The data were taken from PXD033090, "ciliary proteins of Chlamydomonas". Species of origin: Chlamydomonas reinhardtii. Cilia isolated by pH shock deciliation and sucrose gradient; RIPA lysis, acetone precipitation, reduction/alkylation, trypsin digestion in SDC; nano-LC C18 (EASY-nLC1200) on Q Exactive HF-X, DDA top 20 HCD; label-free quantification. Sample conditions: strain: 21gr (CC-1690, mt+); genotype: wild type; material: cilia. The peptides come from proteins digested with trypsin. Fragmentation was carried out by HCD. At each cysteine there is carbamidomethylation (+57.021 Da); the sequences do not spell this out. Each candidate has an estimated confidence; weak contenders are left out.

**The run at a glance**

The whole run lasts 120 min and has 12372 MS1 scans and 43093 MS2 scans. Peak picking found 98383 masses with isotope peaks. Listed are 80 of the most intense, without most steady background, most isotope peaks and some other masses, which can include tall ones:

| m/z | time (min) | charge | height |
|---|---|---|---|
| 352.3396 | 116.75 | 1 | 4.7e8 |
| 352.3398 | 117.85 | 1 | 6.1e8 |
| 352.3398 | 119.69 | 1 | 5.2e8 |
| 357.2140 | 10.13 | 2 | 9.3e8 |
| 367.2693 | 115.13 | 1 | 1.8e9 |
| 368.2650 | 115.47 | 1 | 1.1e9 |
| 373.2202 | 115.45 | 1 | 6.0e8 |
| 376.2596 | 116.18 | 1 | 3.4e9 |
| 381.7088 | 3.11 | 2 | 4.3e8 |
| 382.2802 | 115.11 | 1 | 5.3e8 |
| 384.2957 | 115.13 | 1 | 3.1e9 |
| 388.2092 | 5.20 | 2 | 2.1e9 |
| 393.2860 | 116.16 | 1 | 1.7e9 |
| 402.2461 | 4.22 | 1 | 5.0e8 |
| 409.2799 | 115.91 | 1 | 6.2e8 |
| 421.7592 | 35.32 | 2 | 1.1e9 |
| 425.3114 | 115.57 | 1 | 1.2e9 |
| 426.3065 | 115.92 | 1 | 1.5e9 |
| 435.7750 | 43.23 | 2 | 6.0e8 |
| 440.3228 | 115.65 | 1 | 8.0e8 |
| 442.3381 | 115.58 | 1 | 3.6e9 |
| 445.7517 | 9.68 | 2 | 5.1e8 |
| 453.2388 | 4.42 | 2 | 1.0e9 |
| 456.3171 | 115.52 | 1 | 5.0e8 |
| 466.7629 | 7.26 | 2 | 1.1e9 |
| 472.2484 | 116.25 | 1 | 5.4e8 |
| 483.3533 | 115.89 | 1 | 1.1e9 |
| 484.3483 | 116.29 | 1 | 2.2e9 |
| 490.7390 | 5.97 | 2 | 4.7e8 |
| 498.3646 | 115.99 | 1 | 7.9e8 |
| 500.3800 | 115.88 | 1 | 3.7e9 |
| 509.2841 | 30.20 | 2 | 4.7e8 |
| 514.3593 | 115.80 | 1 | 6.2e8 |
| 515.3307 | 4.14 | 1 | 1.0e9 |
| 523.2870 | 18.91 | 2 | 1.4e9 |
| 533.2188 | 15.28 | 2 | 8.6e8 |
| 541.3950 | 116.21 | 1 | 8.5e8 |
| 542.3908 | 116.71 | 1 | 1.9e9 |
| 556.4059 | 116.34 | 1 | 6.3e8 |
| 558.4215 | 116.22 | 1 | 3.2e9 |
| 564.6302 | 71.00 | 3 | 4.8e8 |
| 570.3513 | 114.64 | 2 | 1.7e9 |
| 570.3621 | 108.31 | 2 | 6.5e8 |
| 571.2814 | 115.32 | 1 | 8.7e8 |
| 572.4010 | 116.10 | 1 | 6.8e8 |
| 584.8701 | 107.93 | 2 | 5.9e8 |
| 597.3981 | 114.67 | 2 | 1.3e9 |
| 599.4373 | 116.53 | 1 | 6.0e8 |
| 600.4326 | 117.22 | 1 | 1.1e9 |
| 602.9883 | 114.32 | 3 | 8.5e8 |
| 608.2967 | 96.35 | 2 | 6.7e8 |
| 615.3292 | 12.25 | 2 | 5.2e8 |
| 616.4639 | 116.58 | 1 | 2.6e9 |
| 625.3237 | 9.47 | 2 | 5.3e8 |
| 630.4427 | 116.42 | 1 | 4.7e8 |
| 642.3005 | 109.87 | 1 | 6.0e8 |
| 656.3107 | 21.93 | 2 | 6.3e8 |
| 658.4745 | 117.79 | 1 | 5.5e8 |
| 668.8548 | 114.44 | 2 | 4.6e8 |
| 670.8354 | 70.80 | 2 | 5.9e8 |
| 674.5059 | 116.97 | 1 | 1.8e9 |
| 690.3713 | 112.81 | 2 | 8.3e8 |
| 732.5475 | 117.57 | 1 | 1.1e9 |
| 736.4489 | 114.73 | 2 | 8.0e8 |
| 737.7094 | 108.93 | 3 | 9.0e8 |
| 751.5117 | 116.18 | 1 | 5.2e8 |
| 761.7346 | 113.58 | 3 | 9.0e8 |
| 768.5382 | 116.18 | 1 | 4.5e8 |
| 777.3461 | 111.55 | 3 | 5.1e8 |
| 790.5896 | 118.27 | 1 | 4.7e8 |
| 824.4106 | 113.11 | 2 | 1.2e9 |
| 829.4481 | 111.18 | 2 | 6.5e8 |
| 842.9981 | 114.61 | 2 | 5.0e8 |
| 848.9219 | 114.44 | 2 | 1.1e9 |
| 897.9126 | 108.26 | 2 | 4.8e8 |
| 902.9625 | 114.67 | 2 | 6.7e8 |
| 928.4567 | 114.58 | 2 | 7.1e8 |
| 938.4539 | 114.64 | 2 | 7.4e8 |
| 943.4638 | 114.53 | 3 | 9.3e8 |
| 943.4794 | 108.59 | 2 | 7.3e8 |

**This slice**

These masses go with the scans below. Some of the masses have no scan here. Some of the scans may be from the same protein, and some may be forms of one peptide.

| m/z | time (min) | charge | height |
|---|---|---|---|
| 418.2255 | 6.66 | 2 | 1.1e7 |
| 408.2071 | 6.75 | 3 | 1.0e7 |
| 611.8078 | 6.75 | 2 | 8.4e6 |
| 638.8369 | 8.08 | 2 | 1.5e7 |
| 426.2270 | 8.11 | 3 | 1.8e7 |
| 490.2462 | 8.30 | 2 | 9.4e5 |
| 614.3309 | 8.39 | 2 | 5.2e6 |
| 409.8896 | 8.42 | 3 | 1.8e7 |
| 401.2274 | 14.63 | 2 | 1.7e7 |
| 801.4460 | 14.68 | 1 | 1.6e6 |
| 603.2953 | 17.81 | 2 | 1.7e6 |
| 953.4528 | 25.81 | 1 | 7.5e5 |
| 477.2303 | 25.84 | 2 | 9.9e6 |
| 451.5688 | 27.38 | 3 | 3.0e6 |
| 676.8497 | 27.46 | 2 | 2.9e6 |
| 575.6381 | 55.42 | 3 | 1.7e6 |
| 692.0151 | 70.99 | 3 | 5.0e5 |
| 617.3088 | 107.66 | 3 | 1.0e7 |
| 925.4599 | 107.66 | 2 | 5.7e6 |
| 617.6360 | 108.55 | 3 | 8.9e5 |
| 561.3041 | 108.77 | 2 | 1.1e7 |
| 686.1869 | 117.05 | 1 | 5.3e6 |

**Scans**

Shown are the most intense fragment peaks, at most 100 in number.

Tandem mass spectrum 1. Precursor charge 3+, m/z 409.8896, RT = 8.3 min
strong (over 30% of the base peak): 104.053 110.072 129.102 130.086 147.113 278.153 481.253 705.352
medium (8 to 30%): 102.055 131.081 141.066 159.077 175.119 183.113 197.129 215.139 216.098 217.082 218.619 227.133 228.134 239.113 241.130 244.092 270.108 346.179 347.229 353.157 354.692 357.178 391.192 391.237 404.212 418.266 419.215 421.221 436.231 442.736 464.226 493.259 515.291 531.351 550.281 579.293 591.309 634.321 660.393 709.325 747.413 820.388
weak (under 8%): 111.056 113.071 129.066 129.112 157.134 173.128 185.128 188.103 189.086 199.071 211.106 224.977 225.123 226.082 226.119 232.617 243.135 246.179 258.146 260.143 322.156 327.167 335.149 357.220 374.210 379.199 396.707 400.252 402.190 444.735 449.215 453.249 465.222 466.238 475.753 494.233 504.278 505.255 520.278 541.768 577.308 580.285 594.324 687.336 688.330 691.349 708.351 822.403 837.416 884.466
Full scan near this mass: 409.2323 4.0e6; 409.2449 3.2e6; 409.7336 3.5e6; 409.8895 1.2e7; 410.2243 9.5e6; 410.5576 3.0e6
Leading candidate: KNTHINELMK
Probability: 0.99
Close rivals: none found
From: Dynein regulatory complex subunit 4 (DRC4, Q7XJ96)
Ions assigned: 102.055 imm E, 104.053 imm M, 110.072 imm H, 113.071 b2-H2O²⁺, 129.102 y1-H2O, 130.086 y1-NH3, 147.113 y1, 188.103 internal NT-CO, 215.139 internal EL-CO, 216.098 internal NT, 225.123 internal EL-H2O, 226.082 internal NE-H2O, 226.119 b2-NH3, 228.134 internal IN, 232.617 b4-NH3²⁺, 239.113 internal TH, 241.130 b4²⁺, 243.135 internal EL, 244.092 internal NE, 260.143 y2-H2O, 278.153 y2, 327.167 b3-NH3, 346.179 b6-NH3²⁺, 353.157 internal NTH, 354.692 b6²⁺, 357.178 internal INE, 374.210 y6²⁺, 391.237 y3, 404.212 p-NH3³⁺, 419.215 b7²⁺, 442.736 y7²⁺, 464.226 b4-NH3, 466.238 internal NTHI, 475.753 b8²⁺, 481.253 b4, 493.259 y8²⁺, 494.233 internal HINE, 520.278 y4, 541.768 y9-NH3²⁺, 550.281 y9²⁺, 577.308 b5-NH3, 634.321 y5, 691.349 b6-NH3, 747.413 y6, 820.388 b7-NH3, 837.416 b7, 884.466 y7

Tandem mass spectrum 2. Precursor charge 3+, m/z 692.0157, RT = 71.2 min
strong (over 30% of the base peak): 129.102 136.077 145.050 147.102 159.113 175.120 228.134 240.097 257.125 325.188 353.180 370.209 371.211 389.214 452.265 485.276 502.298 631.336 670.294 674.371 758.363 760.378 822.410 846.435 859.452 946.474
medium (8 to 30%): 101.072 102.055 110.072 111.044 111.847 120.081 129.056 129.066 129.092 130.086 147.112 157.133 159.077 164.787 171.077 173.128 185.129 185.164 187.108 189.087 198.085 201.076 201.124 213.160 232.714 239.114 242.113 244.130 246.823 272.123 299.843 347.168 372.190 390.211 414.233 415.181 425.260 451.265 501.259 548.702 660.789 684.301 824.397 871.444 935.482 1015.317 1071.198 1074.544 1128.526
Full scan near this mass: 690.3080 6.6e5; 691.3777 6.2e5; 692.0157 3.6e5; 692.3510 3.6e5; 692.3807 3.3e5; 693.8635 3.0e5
Leading candidate: KDAVATGDIEGASVEELNQK
Probability: 0.99
Close rivals: none found
From: Dynein regulatory complex subunit 4 (DRC4, Q7XJ96)
Ions assigned: 101.072 imm Q, 102.055 imm E, 129.102 y1-H2O, 130.086 y1-NH3, 147.112 y1, 244.130 b2, 372.190 y3-NH3, 389.214 y3, 414.233 b4, 415.181 internal GDIE, 485.276 b5, 502.298 y4, 631.336 y5, 758.363 b8, 760.378 y6, 859.452 y7, 871.444 b9, 946.474 y8, 1074.544 y10

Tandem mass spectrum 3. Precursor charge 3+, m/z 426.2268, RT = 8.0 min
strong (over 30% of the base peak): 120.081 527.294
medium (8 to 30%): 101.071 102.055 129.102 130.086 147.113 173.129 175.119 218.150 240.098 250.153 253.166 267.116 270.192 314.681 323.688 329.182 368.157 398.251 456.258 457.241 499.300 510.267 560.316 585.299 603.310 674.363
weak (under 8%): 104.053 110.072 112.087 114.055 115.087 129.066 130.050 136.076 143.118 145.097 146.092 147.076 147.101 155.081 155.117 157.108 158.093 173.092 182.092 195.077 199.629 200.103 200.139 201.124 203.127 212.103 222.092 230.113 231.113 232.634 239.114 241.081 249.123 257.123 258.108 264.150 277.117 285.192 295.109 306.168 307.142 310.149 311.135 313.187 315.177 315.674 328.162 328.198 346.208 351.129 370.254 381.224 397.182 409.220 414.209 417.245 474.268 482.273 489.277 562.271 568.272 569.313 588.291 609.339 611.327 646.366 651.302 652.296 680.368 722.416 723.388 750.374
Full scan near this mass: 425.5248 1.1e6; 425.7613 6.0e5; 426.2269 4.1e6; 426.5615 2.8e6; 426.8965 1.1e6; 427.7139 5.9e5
Leading candidate: LRQEFEQQAK
Probability: 0.99
Close rivals: none found
From: Dynein regulatory complex subunit 4 (DRC4, Q7XJ96)
Ions assigned: 101.071 imm Q, 102.055 imm E, 112.087 imm R-NH3, 120.081 imm F, 129.102 y1-H2O, 130.086 y1-NH3, 147.113 y1, 199.629 b3²⁺, 200.103 internal QA, 200.139 y2-H2O, 201.124 y2-NH3, 218.150 y2, 230.113 internal QE-CO, 240.098 internal QE-H2O, 249.123 internal EF-CO, 253.166 b2-NH3, 257.123 internal QQ, 258.108 internal QE, 264.150 b4²⁺, 270.192 b2, 277.117 internal EF, 328.162 internal QQA, 328.198 y3-H2O, 329.182 y3-NH3, 346.208 y3, 370.254 a3, 381.224 b3-NH3, 398.251 b3, 414.209 internal RQE, 456.258 y4-H2O, 457.241 y4-NH3, 474.268 y4, 499.300 a4, 510.267 b4-NH3, 527.294 b4, 585.299 y5-H2O, 603.310 y5, 646.366 a5, 674.363 b5, 750.374 y6

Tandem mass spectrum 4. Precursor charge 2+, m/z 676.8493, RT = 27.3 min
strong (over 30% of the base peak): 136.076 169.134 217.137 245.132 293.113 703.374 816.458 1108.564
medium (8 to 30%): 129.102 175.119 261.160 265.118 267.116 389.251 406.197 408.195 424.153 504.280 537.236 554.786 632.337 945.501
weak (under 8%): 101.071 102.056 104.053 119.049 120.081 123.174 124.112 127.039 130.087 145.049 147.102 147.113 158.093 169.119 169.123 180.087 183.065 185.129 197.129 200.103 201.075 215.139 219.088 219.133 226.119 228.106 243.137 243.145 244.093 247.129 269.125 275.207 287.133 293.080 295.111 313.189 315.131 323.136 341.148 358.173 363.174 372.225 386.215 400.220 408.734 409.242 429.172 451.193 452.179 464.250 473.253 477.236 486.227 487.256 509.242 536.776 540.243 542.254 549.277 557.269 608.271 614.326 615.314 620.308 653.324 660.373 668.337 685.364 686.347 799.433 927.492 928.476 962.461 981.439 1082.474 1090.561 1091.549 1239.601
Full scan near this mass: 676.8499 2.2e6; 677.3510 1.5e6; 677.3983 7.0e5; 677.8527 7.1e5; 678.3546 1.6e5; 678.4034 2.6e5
Leading candidate: LMYEIAQDNKK
Probability: 0.99
Close rivals: none found
From: Dynein regulatory complex subunit 4 (DRC4, Q7XJ96)
Ions assigned: 101.071 imm Q, 102.056 imm E, 104.053 imm M, 129.102 y1-H2O, 130.087 y1-NH3, 136.076 imm Y, 147.113 y1, 185.129 internal IA, 200.103 internal AQ, 217.137 a2, 243.145 internal NK, 244.093 internal QD, 245.132 b2, 265.118 internal YE-CO, 267.116 internal MY-CO, 275.207 y2, 293.113 internal YE, 295.111 internal MY, 313.189 internal IAQ, 315.131 internal AQD, 358.173 internal DNK, 372.225 y3-NH3, 389.251 y3, 400.220 y7-NH3²⁺, 406.197 internal YEI, 408.195 b3, 408.734 y7²⁺, 424.153 internal MYE, 429.172 internal AQDN, 464.250 y8-H2O²⁺, 473.253 y8²⁺, 477.236 internal YEIA, 487.256 y4-NH3, 504.280 y4, 509.242 a4, 537.236 b4, 554.786 y9²⁺, 614.326 y5-H2O, 615.314 y5-NH3, 620.308 y10²⁺, 632.337 y5, 668.337 p-NH3²⁺, 685.364 y6-H2O, 686.347 y6-NH3, 703.374 y6, 799.433 y7-NH3, 816.458 y7, 927.492 y8-H2O, 928.476 y8-NH3, 945.501 y8, 1090.561 y9-H2O, 1108.564 y9, 1239.601 y10

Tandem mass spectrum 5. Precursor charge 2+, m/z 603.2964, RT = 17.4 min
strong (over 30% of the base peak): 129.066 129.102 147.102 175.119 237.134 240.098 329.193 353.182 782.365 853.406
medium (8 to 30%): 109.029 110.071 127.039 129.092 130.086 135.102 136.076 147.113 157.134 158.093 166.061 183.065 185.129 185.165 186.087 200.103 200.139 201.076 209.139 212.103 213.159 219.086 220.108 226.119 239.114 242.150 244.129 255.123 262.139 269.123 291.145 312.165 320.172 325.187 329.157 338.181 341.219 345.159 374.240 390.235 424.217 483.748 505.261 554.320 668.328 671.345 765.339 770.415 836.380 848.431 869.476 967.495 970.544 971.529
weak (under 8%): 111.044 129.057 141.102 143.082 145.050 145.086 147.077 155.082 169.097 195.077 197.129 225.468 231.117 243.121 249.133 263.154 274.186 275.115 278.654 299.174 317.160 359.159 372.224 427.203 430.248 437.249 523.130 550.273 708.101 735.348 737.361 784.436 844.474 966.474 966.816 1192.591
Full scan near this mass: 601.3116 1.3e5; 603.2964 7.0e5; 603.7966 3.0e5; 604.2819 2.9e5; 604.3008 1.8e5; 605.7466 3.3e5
Leading candidate: (-17.03)-QQLANYDKDK
Probability: 0.99
Close rivals: none found
From: Dynein regulatory complex subunit 4 (DRC4, Q7XJ96)
Ions assigned: 129.102 y1-H2O, 130.086 y1-NH3, 136.076 imm Y, 147.113 y1, 212.103 a2, 240.098 b2, 244.129 y2-H2O, 262.139 y2, 325.187 a3, 353.182 b3, 372.224 y3-H2O, 390.235 y3, 424.217 b4, 427.203 y7²⁺, 483.748 y8²⁺, 505.261 y4, 668.328 y5, 765.339 y6-NH3, 782.365 y6, 836.380 y7-NH3, 853.406 y7

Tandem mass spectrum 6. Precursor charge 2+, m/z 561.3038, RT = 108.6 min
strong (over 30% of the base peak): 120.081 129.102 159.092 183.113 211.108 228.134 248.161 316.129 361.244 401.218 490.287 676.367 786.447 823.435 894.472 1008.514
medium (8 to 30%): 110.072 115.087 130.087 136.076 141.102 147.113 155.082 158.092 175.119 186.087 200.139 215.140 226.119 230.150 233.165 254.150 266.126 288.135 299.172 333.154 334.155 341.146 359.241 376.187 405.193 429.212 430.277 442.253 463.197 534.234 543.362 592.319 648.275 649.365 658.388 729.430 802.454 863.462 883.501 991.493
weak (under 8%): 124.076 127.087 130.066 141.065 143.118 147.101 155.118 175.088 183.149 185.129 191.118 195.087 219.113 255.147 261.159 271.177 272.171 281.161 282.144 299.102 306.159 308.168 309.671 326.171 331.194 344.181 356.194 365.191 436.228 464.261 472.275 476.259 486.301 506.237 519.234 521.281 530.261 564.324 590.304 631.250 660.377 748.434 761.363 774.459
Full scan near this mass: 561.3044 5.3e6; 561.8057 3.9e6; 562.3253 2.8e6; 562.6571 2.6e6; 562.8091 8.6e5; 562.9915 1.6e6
Leading candidate: INAFWEITK
Probability: 0.99
Close rivals: none found
From: Dynein regulatory complex subunit 4 (DRC4, Q7XJ96)
Ions assigned: 120.081 imm F, 129.102 y1-H2O, 130.087 y1-NH3, 147.113 y1, 158.092 internal NA-CO, 159.092 imm W, 186.087 internal NA, 191.118 internal AF-CO, 200.139 a2, 211.108 b2-NH3, 215.140 internal IT, 219.113 internal AF, 228.134 b2, 230.150 y2-H2O, 248.161 y2, 271.177 a3, 281.161 b3-H2O, 282.144 b3-NH3, 288.135 internal WE-CO, 299.172 b3, 306.159 internal FW-CO, 316.129 internal WE, 326.171 internal EIT-H2O, 333.154 internal NAF, 334.155 internal FW, 344.181 internal EIT, 361.244 y3, 405.193 internal AFW, 429.212 b4-NH3, 463.197 internal FWE, 472.275 y4-H2O, 490.287 y4, 519.234 internal NAFW, 530.261 internal WEIT, 534.234 internal AFWE, 676.367 y5, 761.363 b6, 823.435 y6, 894.472 y7, 991.493 y8-NH3, 1008.514 y8

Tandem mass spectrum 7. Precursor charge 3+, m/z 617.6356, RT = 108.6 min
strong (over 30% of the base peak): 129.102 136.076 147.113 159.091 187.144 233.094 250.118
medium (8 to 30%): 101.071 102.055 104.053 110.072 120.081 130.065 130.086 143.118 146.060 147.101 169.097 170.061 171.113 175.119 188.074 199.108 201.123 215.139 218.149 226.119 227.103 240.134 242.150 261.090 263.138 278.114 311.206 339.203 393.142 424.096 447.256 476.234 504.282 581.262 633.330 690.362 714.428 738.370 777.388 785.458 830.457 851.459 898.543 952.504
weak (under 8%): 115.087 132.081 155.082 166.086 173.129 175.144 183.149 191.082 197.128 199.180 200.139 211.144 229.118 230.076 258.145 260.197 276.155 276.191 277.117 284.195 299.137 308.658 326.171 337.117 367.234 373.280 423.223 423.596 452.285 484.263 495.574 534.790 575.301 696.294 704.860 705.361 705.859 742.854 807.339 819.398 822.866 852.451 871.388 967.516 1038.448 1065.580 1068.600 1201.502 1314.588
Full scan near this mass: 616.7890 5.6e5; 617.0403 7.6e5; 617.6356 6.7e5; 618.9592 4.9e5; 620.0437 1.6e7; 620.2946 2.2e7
Leading candidate: NYYNDITHNN(+0.98)LDLIK
Probability: 0.50
Close rivals: NYYNDITHN(+0.98)NLDLIK (confidence 0.45)
From: Dynein regulatory complex subunit 4 (DRC4, Q7XJ96)
Ions assigned, taking the likeliest candidate: 110.072 imm H, 129.102 y1-H2O, 130.086 y1-NH3, 136.076 imm Y, 147.113 y1, 187.144 y3²⁺, 250.118 a2, 260.197 y2, 261.090 b2-NH3, 278.114 b2, 373.280 y3, 393.142 internal YND, 484.263 y8²⁺, 534.790 y9²⁺, 705.859 y12²⁺, 830.457 y7, 967.516 y8

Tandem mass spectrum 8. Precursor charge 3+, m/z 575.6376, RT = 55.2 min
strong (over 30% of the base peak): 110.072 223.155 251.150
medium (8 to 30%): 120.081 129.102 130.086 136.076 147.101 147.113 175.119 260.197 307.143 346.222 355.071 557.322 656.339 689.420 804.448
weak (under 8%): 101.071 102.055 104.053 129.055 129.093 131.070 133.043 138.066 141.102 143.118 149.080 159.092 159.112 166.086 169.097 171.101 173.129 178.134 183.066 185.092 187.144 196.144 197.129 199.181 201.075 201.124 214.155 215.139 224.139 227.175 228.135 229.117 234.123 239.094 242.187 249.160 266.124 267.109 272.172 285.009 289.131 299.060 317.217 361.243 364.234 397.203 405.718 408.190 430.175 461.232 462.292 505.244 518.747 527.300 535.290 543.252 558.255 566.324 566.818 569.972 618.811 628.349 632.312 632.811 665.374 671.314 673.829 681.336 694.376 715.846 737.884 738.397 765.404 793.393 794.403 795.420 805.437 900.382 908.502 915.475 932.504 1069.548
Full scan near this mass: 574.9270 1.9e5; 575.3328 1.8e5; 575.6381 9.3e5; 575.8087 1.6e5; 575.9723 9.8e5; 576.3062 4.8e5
Leading candidate: HLLYEHQN(+0.98)NITTLK
Probability: 0.99
Close rivals: none found
From: Dynein regulatory complex subunit 4 (DRC4, Q7XJ96)
Ions assigned: 101.071 imm Q, 102.055 imm E, 110.072 imm H, 129.102 y1-H2O, 130.086 y1-NH3, 136.076 imm Y, 147.113 y1, 187.144 internal IT-CO, 197.129 internal IT-H2O, 199.181 internal LL-CO, 215.139 internal IT, 223.155 a2, 227.175 internal LL, 228.135 internal NI, 242.187 y2-H2O, 251.150 b2, 260.197 y2, 266.124 internal HQ, 267.109 internal EH, 346.222 b3-H2O, 361.243 y3, 364.234 b3, 397.203 b6²⁺, 430.175 internal YEH, 461.232 b7²⁺, 462.292 y4, 518.747 b8²⁺, 527.300 b4, 535.290 y9²⁺, 543.252 internal LYEH, 628.349 a5, 632.312 b10²⁺, 632.811 b10²⁺ M+1, 656.339 b5, 673.829 b11-H2O²⁺, 681.336 y11²⁺, 689.420 y6, 737.884 y12²⁺, 765.404 a6, 793.393 b6, 804.448 y7, 915.475 y8-NH3, 932.504 y8, 1069.548 y9

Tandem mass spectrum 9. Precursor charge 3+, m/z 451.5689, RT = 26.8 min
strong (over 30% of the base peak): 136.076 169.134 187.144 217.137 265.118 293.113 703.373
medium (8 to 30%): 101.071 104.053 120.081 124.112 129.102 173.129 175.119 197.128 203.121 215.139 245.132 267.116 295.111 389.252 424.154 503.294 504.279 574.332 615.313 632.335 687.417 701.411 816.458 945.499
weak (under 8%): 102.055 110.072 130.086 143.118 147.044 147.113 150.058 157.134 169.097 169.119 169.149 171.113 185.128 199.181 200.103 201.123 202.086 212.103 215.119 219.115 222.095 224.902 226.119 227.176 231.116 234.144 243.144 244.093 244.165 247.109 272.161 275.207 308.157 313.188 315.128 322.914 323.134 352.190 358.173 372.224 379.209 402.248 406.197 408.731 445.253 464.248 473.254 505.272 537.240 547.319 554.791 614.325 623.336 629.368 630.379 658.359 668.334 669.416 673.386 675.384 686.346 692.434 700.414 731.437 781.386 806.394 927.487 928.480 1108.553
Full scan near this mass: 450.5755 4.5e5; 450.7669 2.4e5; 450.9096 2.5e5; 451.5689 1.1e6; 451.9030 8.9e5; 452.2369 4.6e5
Same neutral mass as scan 4, in a different charge state and at about the same time. Recurring here: scan 4's y5, y6, y7, y7²⁺, y8, y8²⁺, y9 and y9²⁺.
Leading candidate: LMYEIAQDNKK
Probability: 0.99
Close rivals: none found
From: Dynein regulatory complex subunit 4 (DRC4, Q7XJ96)
Ions assigned: 101.071 imm Q, 102.055 imm E, 104.053 imm M, 129.102 y1-H2O, 130.086 y1-NH3, 136.076 imm Y, 147.113 y1, 217.137 a2, 245.132 b2, 275.207 y2, 308.157 y5-NH3²⁺, 313.188 internal IAQ, 315.128 internal AQD, 352.190 y6²⁺, 358.173 internal DNK, 372.224 y3-NH3, 389.252 y3, 406.197 internal YEI, 408.731 y7²⁺, 424.154 internal MYE, 464.248 y8-H2O²⁺, 473.254 y8²⁺, 504.279 y4, 537.240 b4, 554.791 y9²⁺, 614.325 y5-H2O, 615.313 y5-NH3, 632.335 y5, 686.346 y6-NH3, 703.373 y6, 816.458 y7, 927.487 y8-H2O, 928.480 y8-NH3, 945.499 y8, 1108.553 y9

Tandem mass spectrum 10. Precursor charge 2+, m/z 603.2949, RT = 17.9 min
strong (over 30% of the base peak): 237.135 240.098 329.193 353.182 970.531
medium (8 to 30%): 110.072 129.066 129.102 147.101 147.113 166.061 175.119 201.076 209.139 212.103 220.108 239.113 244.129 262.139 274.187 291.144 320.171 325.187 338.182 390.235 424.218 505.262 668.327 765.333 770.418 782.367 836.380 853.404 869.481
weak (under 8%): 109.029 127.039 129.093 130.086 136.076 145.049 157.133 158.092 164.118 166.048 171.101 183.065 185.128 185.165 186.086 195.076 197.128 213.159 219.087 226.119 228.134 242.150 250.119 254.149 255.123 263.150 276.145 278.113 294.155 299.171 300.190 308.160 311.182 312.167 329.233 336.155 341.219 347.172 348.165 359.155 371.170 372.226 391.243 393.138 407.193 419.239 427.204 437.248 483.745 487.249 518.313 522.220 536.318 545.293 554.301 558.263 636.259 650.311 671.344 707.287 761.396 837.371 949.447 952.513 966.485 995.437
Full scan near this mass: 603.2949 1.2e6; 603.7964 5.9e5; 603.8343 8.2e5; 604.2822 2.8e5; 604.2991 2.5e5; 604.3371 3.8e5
The same precursor as scan 5. Recurring here: scan 5's y2, y3, y4, y5, y6, y7, y7²⁺ and y8²⁺.
Leading candidate: (-17.03)-QQLANYDKDK
Probability: 0.99
Close rivals: none found
From: Dynein regulatory complex subunit 4 (DRC4, Q7XJ96)
Ions assigned: 129.102 y1-H2O, 130.086 y1-NH3, 136.076 imm Y, 147.113 y1, 212.103 a2, 240.098 b2, 244.129 y2-H2O, 262.139 y2, 299.171 internal LAN, 325.187 a3, 336.155 b3-NH3, 353.182 b3, 359.155 internal DKD, 372.226 y3-H2O, 390.235 y3, 393.138 internal NYD, 407.193 b4-NH3, 424.218 b4, 427.204 y7²⁺, 483.745 y8²⁺, 487.249 y4-H2O, 505.262 y4, 522.220 internal YDKD, 650.311 y5-H2O, 668.327 y5, 765.333 y6-NH3, 782.367 y6, 836.380 y7-NH3, 853.404 y7, 966.485 y8

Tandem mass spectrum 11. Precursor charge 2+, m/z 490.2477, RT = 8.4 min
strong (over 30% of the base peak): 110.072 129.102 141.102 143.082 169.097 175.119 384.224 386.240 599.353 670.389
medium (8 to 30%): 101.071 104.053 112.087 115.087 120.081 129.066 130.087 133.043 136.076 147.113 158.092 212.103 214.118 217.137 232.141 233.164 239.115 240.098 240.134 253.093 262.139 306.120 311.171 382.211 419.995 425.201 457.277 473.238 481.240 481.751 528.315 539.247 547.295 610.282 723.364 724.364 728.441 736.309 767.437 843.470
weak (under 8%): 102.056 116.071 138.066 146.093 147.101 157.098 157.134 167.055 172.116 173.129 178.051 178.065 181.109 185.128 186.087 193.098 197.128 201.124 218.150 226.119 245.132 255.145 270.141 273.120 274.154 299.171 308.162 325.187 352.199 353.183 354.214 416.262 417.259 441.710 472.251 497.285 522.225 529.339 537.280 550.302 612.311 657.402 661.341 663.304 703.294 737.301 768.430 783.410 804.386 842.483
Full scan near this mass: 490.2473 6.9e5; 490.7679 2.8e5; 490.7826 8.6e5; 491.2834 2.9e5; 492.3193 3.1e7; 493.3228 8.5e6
Leading candidate: QQLANYDK
Probability: 0.99
Close rivals: none found
From: Dynein regulatory complex subunit 4 (DRC4, Q7XJ96)
Ions assigned: 101.071 a1, 129.102 y1-H2O, 130.087 y1-NH3, 136.076 imm Y, 147.113 y1, 239.115 b2-H2O, 240.098 b2-NH3, 262.139 y2, 352.199 b3-H2O, 353.183 b3-NH3, 425.201 y3, 481.240 p-H2O²⁺, 522.225 y4-NH3, 537.280 b5-H2O, 539.247 y4, 610.282 y5, 723.364 y6
Probably co-isolated: HDAQLAAVR [z=2] - 175.119 y1, 253.093 b2, 416.262 y4, 657.402 y6, 728.441 y7, 843.470 y8

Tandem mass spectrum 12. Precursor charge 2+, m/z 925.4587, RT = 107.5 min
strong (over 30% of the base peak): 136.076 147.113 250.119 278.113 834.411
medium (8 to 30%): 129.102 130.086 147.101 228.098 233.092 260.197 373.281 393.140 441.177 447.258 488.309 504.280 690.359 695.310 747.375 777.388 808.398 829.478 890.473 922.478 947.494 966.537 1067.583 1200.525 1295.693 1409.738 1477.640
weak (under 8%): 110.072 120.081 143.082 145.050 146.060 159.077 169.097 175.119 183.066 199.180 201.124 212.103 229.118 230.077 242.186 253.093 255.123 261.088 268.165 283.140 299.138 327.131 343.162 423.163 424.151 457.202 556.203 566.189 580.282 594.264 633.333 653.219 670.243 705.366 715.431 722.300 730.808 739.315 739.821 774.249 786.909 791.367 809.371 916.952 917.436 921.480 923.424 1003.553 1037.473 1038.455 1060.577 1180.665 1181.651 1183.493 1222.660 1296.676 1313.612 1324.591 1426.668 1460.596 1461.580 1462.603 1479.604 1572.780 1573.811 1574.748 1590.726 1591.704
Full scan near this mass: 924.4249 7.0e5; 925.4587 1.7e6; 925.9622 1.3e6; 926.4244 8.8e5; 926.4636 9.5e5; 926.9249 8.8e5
Leading candidate: NYYNDITHNNLDLIK
Probability: 0.99
Close rivals: none found
From: Dynein regulatory complex subunit 4 (DRC4, Q7XJ96)
Ions assigned: 110.072 imm H, 129.102 y1-H2O, 130.086 y1-NH3, 136.076 imm Y, 147.113 y1, 201.124 internal DI-CO, 229.118 internal DI, 230.077 internal ND, 242.186 y2-H2O, 250.119 a2, 260.197 y2, 261.088 b2-NH3, 278.113 b2, 299.138 internal YY-CO, 327.131 internal YY, 343.162 internal NDI, 373.281 y3, 393.140 internal YND, 423.163 b3-H2O, 424.151 b3-NH3, 441.177 b3, 457.202 internal NNLD, 488.309 y4, 556.203 internal YYND, 653.219 b5-NH3, 670.243 b5, 705.366 y12²⁺, 715.431 y6, 730.808 b12-NH3²⁺, 739.315 b12²⁺, 739.821 b12²⁺ M+1, 786.909 y13²⁺, 829.478 y7, 916.952 p-NH3²⁺, 966.537 y8, 1067.583 y9, 1180.665 y10, 1295.693 y11, 1409.738 y12, 1460.596 b12-NH3, 1477.640 b12, 1572.780 y13, 1590.726 b13

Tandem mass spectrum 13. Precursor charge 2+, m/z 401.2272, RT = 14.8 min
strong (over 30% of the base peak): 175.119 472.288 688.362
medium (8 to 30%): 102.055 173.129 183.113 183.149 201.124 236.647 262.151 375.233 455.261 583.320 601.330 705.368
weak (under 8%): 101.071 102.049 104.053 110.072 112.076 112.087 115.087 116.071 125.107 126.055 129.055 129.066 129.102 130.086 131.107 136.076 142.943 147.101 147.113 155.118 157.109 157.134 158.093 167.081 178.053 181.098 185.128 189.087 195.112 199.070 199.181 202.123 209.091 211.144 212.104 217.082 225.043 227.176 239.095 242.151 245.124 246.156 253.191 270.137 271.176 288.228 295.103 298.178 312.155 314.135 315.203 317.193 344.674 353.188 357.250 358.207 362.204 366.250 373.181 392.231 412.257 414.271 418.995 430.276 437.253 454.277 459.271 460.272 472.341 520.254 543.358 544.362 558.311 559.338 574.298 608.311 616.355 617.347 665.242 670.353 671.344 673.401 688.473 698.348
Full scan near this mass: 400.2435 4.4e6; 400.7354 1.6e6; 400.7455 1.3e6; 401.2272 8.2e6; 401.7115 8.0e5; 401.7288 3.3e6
Leading candidate: LSEPLSR
Probability: 0.99
Close rivals: none found
From: Dynein regulatory complex subunit 4 (DRC4, Q7XJ96)
Ions assigned: 102.055 imm E, 112.087 imm R-NH3, 157.109 y1-H2O, 158.093 y1-NH3, 173.129 a2, 175.119 y1, 183.113 b2-H2O, 183.149 internal PL-CO, 189.087 internal SE-CO, 199.070 internal SE-H2O, 201.124 b2, 211.144 internal PL, 217.082 internal SE, 236.647 y4²⁺, 245.124 y2-NH3, 262.151 y2, 298.178 internal PLS, 312.155 b3-H2O, 314.135 internal SEP, 358.207 y3-NH3, 375.233 y3, 454.277 y4-H2O, 455.261 y4-NH3, 472.288 y4, 583.320 y5-H2O, 601.330 y5, 670.353 y6-H2O, 688.362 y6

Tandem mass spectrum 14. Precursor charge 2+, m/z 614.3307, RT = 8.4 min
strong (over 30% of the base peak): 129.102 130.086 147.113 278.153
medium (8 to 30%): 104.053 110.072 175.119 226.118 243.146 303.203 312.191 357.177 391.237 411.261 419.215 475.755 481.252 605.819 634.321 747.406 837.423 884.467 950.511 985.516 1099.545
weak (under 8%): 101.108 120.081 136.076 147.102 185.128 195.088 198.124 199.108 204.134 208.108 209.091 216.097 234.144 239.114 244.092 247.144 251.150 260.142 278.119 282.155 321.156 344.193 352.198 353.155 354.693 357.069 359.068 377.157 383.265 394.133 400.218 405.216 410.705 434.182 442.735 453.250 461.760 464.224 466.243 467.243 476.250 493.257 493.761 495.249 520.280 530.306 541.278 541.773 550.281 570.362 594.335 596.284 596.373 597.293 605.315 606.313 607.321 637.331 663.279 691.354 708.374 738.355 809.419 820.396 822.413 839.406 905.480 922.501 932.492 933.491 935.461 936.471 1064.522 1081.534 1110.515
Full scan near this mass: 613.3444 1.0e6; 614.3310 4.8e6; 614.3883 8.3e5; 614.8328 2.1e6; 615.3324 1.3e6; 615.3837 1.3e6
Same neutral mass as scan 1, at another charge and at about the same time. Shared peaks include that scan's y3, y4, y5, y6, y7, y7²⁺, y8²⁺ and y9²⁺.
Leading candidate: KNTHINELMK
Probability: 0.99
Close rivals: none found
From: Dynein regulatory complex subunit 4 (DRC4, Q7XJ96)
Ions assigned: 101.108 a1, 104.053 imm M, 110.072 imm H, 129.102 y1-H2O, 130.086 y1-NH3, 147.113 y1, 216.097 internal NT, 226.118 b2-NH3, 239.114 internal TH, 243.146 b2, 244.092 internal NE, 251.150 internal HI, 260.142 y2-H2O, 278.153 y2, 344.193 b3, 352.198 internal THI, 353.155 internal NTH, 354.693 b6²⁺, 357.177 internal INE, 391.237 y3, 410.705 b7-NH3²⁺, 419.215 b7²⁺, 442.735 y7²⁺, 464.224 b4-NH3, 466.243 internal NTHI, 467.243 b8-NH3²⁺, 475.755 b8²⁺, 481.252 b4, 493.257 y8²⁺, 493.761 y8²⁺ M+1, 520.280 y4, 541.278 b9²⁺, 541.773 y9-NH3²⁺, 550.281 y9²⁺, 594.335 b5, 605.819 p-NH3²⁺, 634.321 y5, 691.354 b6-NH3, 708.374 b6, 747.406 y6, 820.396 b7-NH3, 837.423 b7, 884.467 y7, 932.492 b8-H2O, 933.491 b8-NH3, 950.511 b8, 985.516 y8, 1064.522 b9-NH3, 1081.534 b9, 1099.545 y9

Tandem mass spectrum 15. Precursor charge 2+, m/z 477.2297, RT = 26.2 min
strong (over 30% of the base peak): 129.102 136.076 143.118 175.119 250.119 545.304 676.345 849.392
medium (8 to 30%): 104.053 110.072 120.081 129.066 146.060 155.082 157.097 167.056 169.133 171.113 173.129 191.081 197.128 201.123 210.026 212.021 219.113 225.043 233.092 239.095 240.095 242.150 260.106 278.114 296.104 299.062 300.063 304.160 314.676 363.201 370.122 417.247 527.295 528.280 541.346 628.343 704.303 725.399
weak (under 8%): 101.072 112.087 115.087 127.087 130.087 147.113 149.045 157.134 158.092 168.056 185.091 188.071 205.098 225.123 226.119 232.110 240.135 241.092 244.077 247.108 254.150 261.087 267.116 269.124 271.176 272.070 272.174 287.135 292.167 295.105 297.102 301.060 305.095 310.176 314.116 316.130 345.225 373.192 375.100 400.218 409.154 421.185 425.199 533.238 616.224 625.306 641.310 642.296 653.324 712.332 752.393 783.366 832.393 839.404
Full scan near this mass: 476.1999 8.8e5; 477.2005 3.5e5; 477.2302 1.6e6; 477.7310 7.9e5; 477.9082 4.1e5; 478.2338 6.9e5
Leading candidate: NYMQLER
Probability: 0.99
Close rivals: none found
From: Dynein regulatory complex subunit 4 (DRC4, Q7XJ96)
Ions assigned: 101.072 imm Q, 104.053 imm M, 112.087 imm R-NH3, 136.076 imm Y, 158.092 y1-NH3, 175.119 y1, 242.150 internal QL, 250.119 a2, 260.106 b2-H2O, 261.087 b2-NH3, 278.114 b2, 287.135 y2-NH3, 304.160 y2, 373.192 internal MQL, 400.218 y3-NH3, 409.154 b3, 417.247 y3, 527.295 y4-H2O, 528.280 y4-NH3, 545.304 y4, 676.345 y5, 839.404 y6

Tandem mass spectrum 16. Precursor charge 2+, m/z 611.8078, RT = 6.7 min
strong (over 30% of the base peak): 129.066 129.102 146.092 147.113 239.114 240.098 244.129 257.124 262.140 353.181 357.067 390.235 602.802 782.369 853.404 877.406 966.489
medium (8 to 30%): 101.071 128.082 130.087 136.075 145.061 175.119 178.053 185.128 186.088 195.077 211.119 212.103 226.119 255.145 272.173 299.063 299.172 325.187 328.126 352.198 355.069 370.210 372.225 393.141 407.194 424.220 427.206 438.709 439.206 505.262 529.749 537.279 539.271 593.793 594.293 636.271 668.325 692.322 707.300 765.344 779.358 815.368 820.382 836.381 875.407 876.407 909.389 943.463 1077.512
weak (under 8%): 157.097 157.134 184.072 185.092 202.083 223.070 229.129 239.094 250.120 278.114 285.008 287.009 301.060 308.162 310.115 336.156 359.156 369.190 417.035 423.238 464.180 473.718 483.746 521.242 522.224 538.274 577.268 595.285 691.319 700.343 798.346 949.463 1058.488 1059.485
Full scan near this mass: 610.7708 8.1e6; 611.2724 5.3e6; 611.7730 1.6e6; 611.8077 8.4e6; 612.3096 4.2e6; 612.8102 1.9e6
Relative to scan 5, the neutral mass is about 17.02 Da heavier. The peaks in common include scan 5's y2, y3, y4, y5, y6, y7, y7²⁺ and y8²⁺. Moved by the same mass: that scan's b2 to 257.124, b3 to 370.210.
Leading candidate: QQLANYDKDK
Probability: 0.99
Close rivals: none found
From: Dynein regulatory complex subunit 4 (DRC4, Q7XJ96)
Ions assigned: 101.071 a1, 129.102 y1-H2O, 130.087 y1-NH3, 136.075 imm Y, 147.113 y1, 157.134 internal LA-CO, 185.128 internal LA, 186.088 internal AN, 229.129 a2, 239.114 b2-H2O, 240.098 b2-NH3, 244.129 y2-H2O, 250.120 internal NY-CO, 257.124 b2, 262.140 y2, 278.114 internal NY, 299.172 internal LAN, 352.198 b3-H2O, 353.181 b3-NH3, 359.156 internal DKD, 370.210 b3, 372.225 y3-H2O, 390.235 y3, 393.141 internal NYD, 407.194 internal YDK, 423.238 b4-H2O, 424.220 b4-NH3, 427.206 y7²⁺, 464.180 internal ANYD, 483.746 y8²⁺, 505.262 y4, 522.224 internal YDKD, 529.749 b9-H2O²⁺, 537.279 b5-H2O, 602.802 p-H2O²⁺, 668.325 y5, 700.343 b6-H2O, 765.344 y6-NH3, 782.369 y6, 815.368 b7-H2O, 836.381 y7-NH3, 853.404 y7, 943.463 b8-H2O, 949.463 y8-NH3, 966.489 y8, 1058.488 b9-H2O, 1059.485 b9-H2O M+1, 1077.512 y9-NH3

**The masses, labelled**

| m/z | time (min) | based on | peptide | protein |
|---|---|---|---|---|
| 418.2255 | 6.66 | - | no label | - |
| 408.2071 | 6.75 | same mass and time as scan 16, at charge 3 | QQLANYDKDK | DRC4 |
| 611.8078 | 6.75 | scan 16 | QQLANYDKDK | DRC4 |
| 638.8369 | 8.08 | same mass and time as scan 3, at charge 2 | LRQEFEQQAK | DRC4 |
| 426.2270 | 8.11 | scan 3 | LRQEFEQQAK | DRC4 |
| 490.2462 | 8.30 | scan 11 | QQLANYDK | DRC4 |
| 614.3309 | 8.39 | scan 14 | KNTHINELMK | DRC4 |
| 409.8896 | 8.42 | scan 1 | KNTHINELMK | DRC4 |
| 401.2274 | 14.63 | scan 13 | LSEPLSR | DRC4 |
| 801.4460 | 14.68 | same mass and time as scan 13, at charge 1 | LSEPLSR | DRC4 |
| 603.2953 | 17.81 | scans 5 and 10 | (-17.03)-QQLANYDKDK | DRC4 |
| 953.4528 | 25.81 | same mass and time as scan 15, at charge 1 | NYMQLER | DRC4 |
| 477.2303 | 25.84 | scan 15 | NYMQLER | DRC4 |
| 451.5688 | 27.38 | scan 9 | LMYEIAQDNKK | DRC4 |
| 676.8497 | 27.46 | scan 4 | LMYEIAQDNKK | DRC4 |
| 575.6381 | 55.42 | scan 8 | HLLYEHQN(+0.98)NITTLK | DRC4 |
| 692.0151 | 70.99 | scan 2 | KDAVATGDIEGASVEELNQK | DRC4 |
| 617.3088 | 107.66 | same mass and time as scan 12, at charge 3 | NYYNDITHNNLDLIK | DRC4 |
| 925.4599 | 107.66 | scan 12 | NYYNDITHNNLDLIK | DRC4 |
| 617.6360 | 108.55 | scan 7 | NYYNDITHNN(+0.98)LDLIK (site uncertain) | DRC4 |
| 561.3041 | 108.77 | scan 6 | INAFWEITK | DRC4 |
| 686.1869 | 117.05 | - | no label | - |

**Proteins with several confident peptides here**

- Scans 1, 2, 3, 4, 5, 6, 7, 8, 9, 10, 11, 12, 13, 14, 15 and 16: 11 peptides of Dynein regulatory complex subunit 4 (DRC4, Q7XJ96). These scans cover residues 14-33, 49-55, 58-66, 103-116, 173-182, 214-223, 234-248, 267-284 and 294-303 of its 471 residues.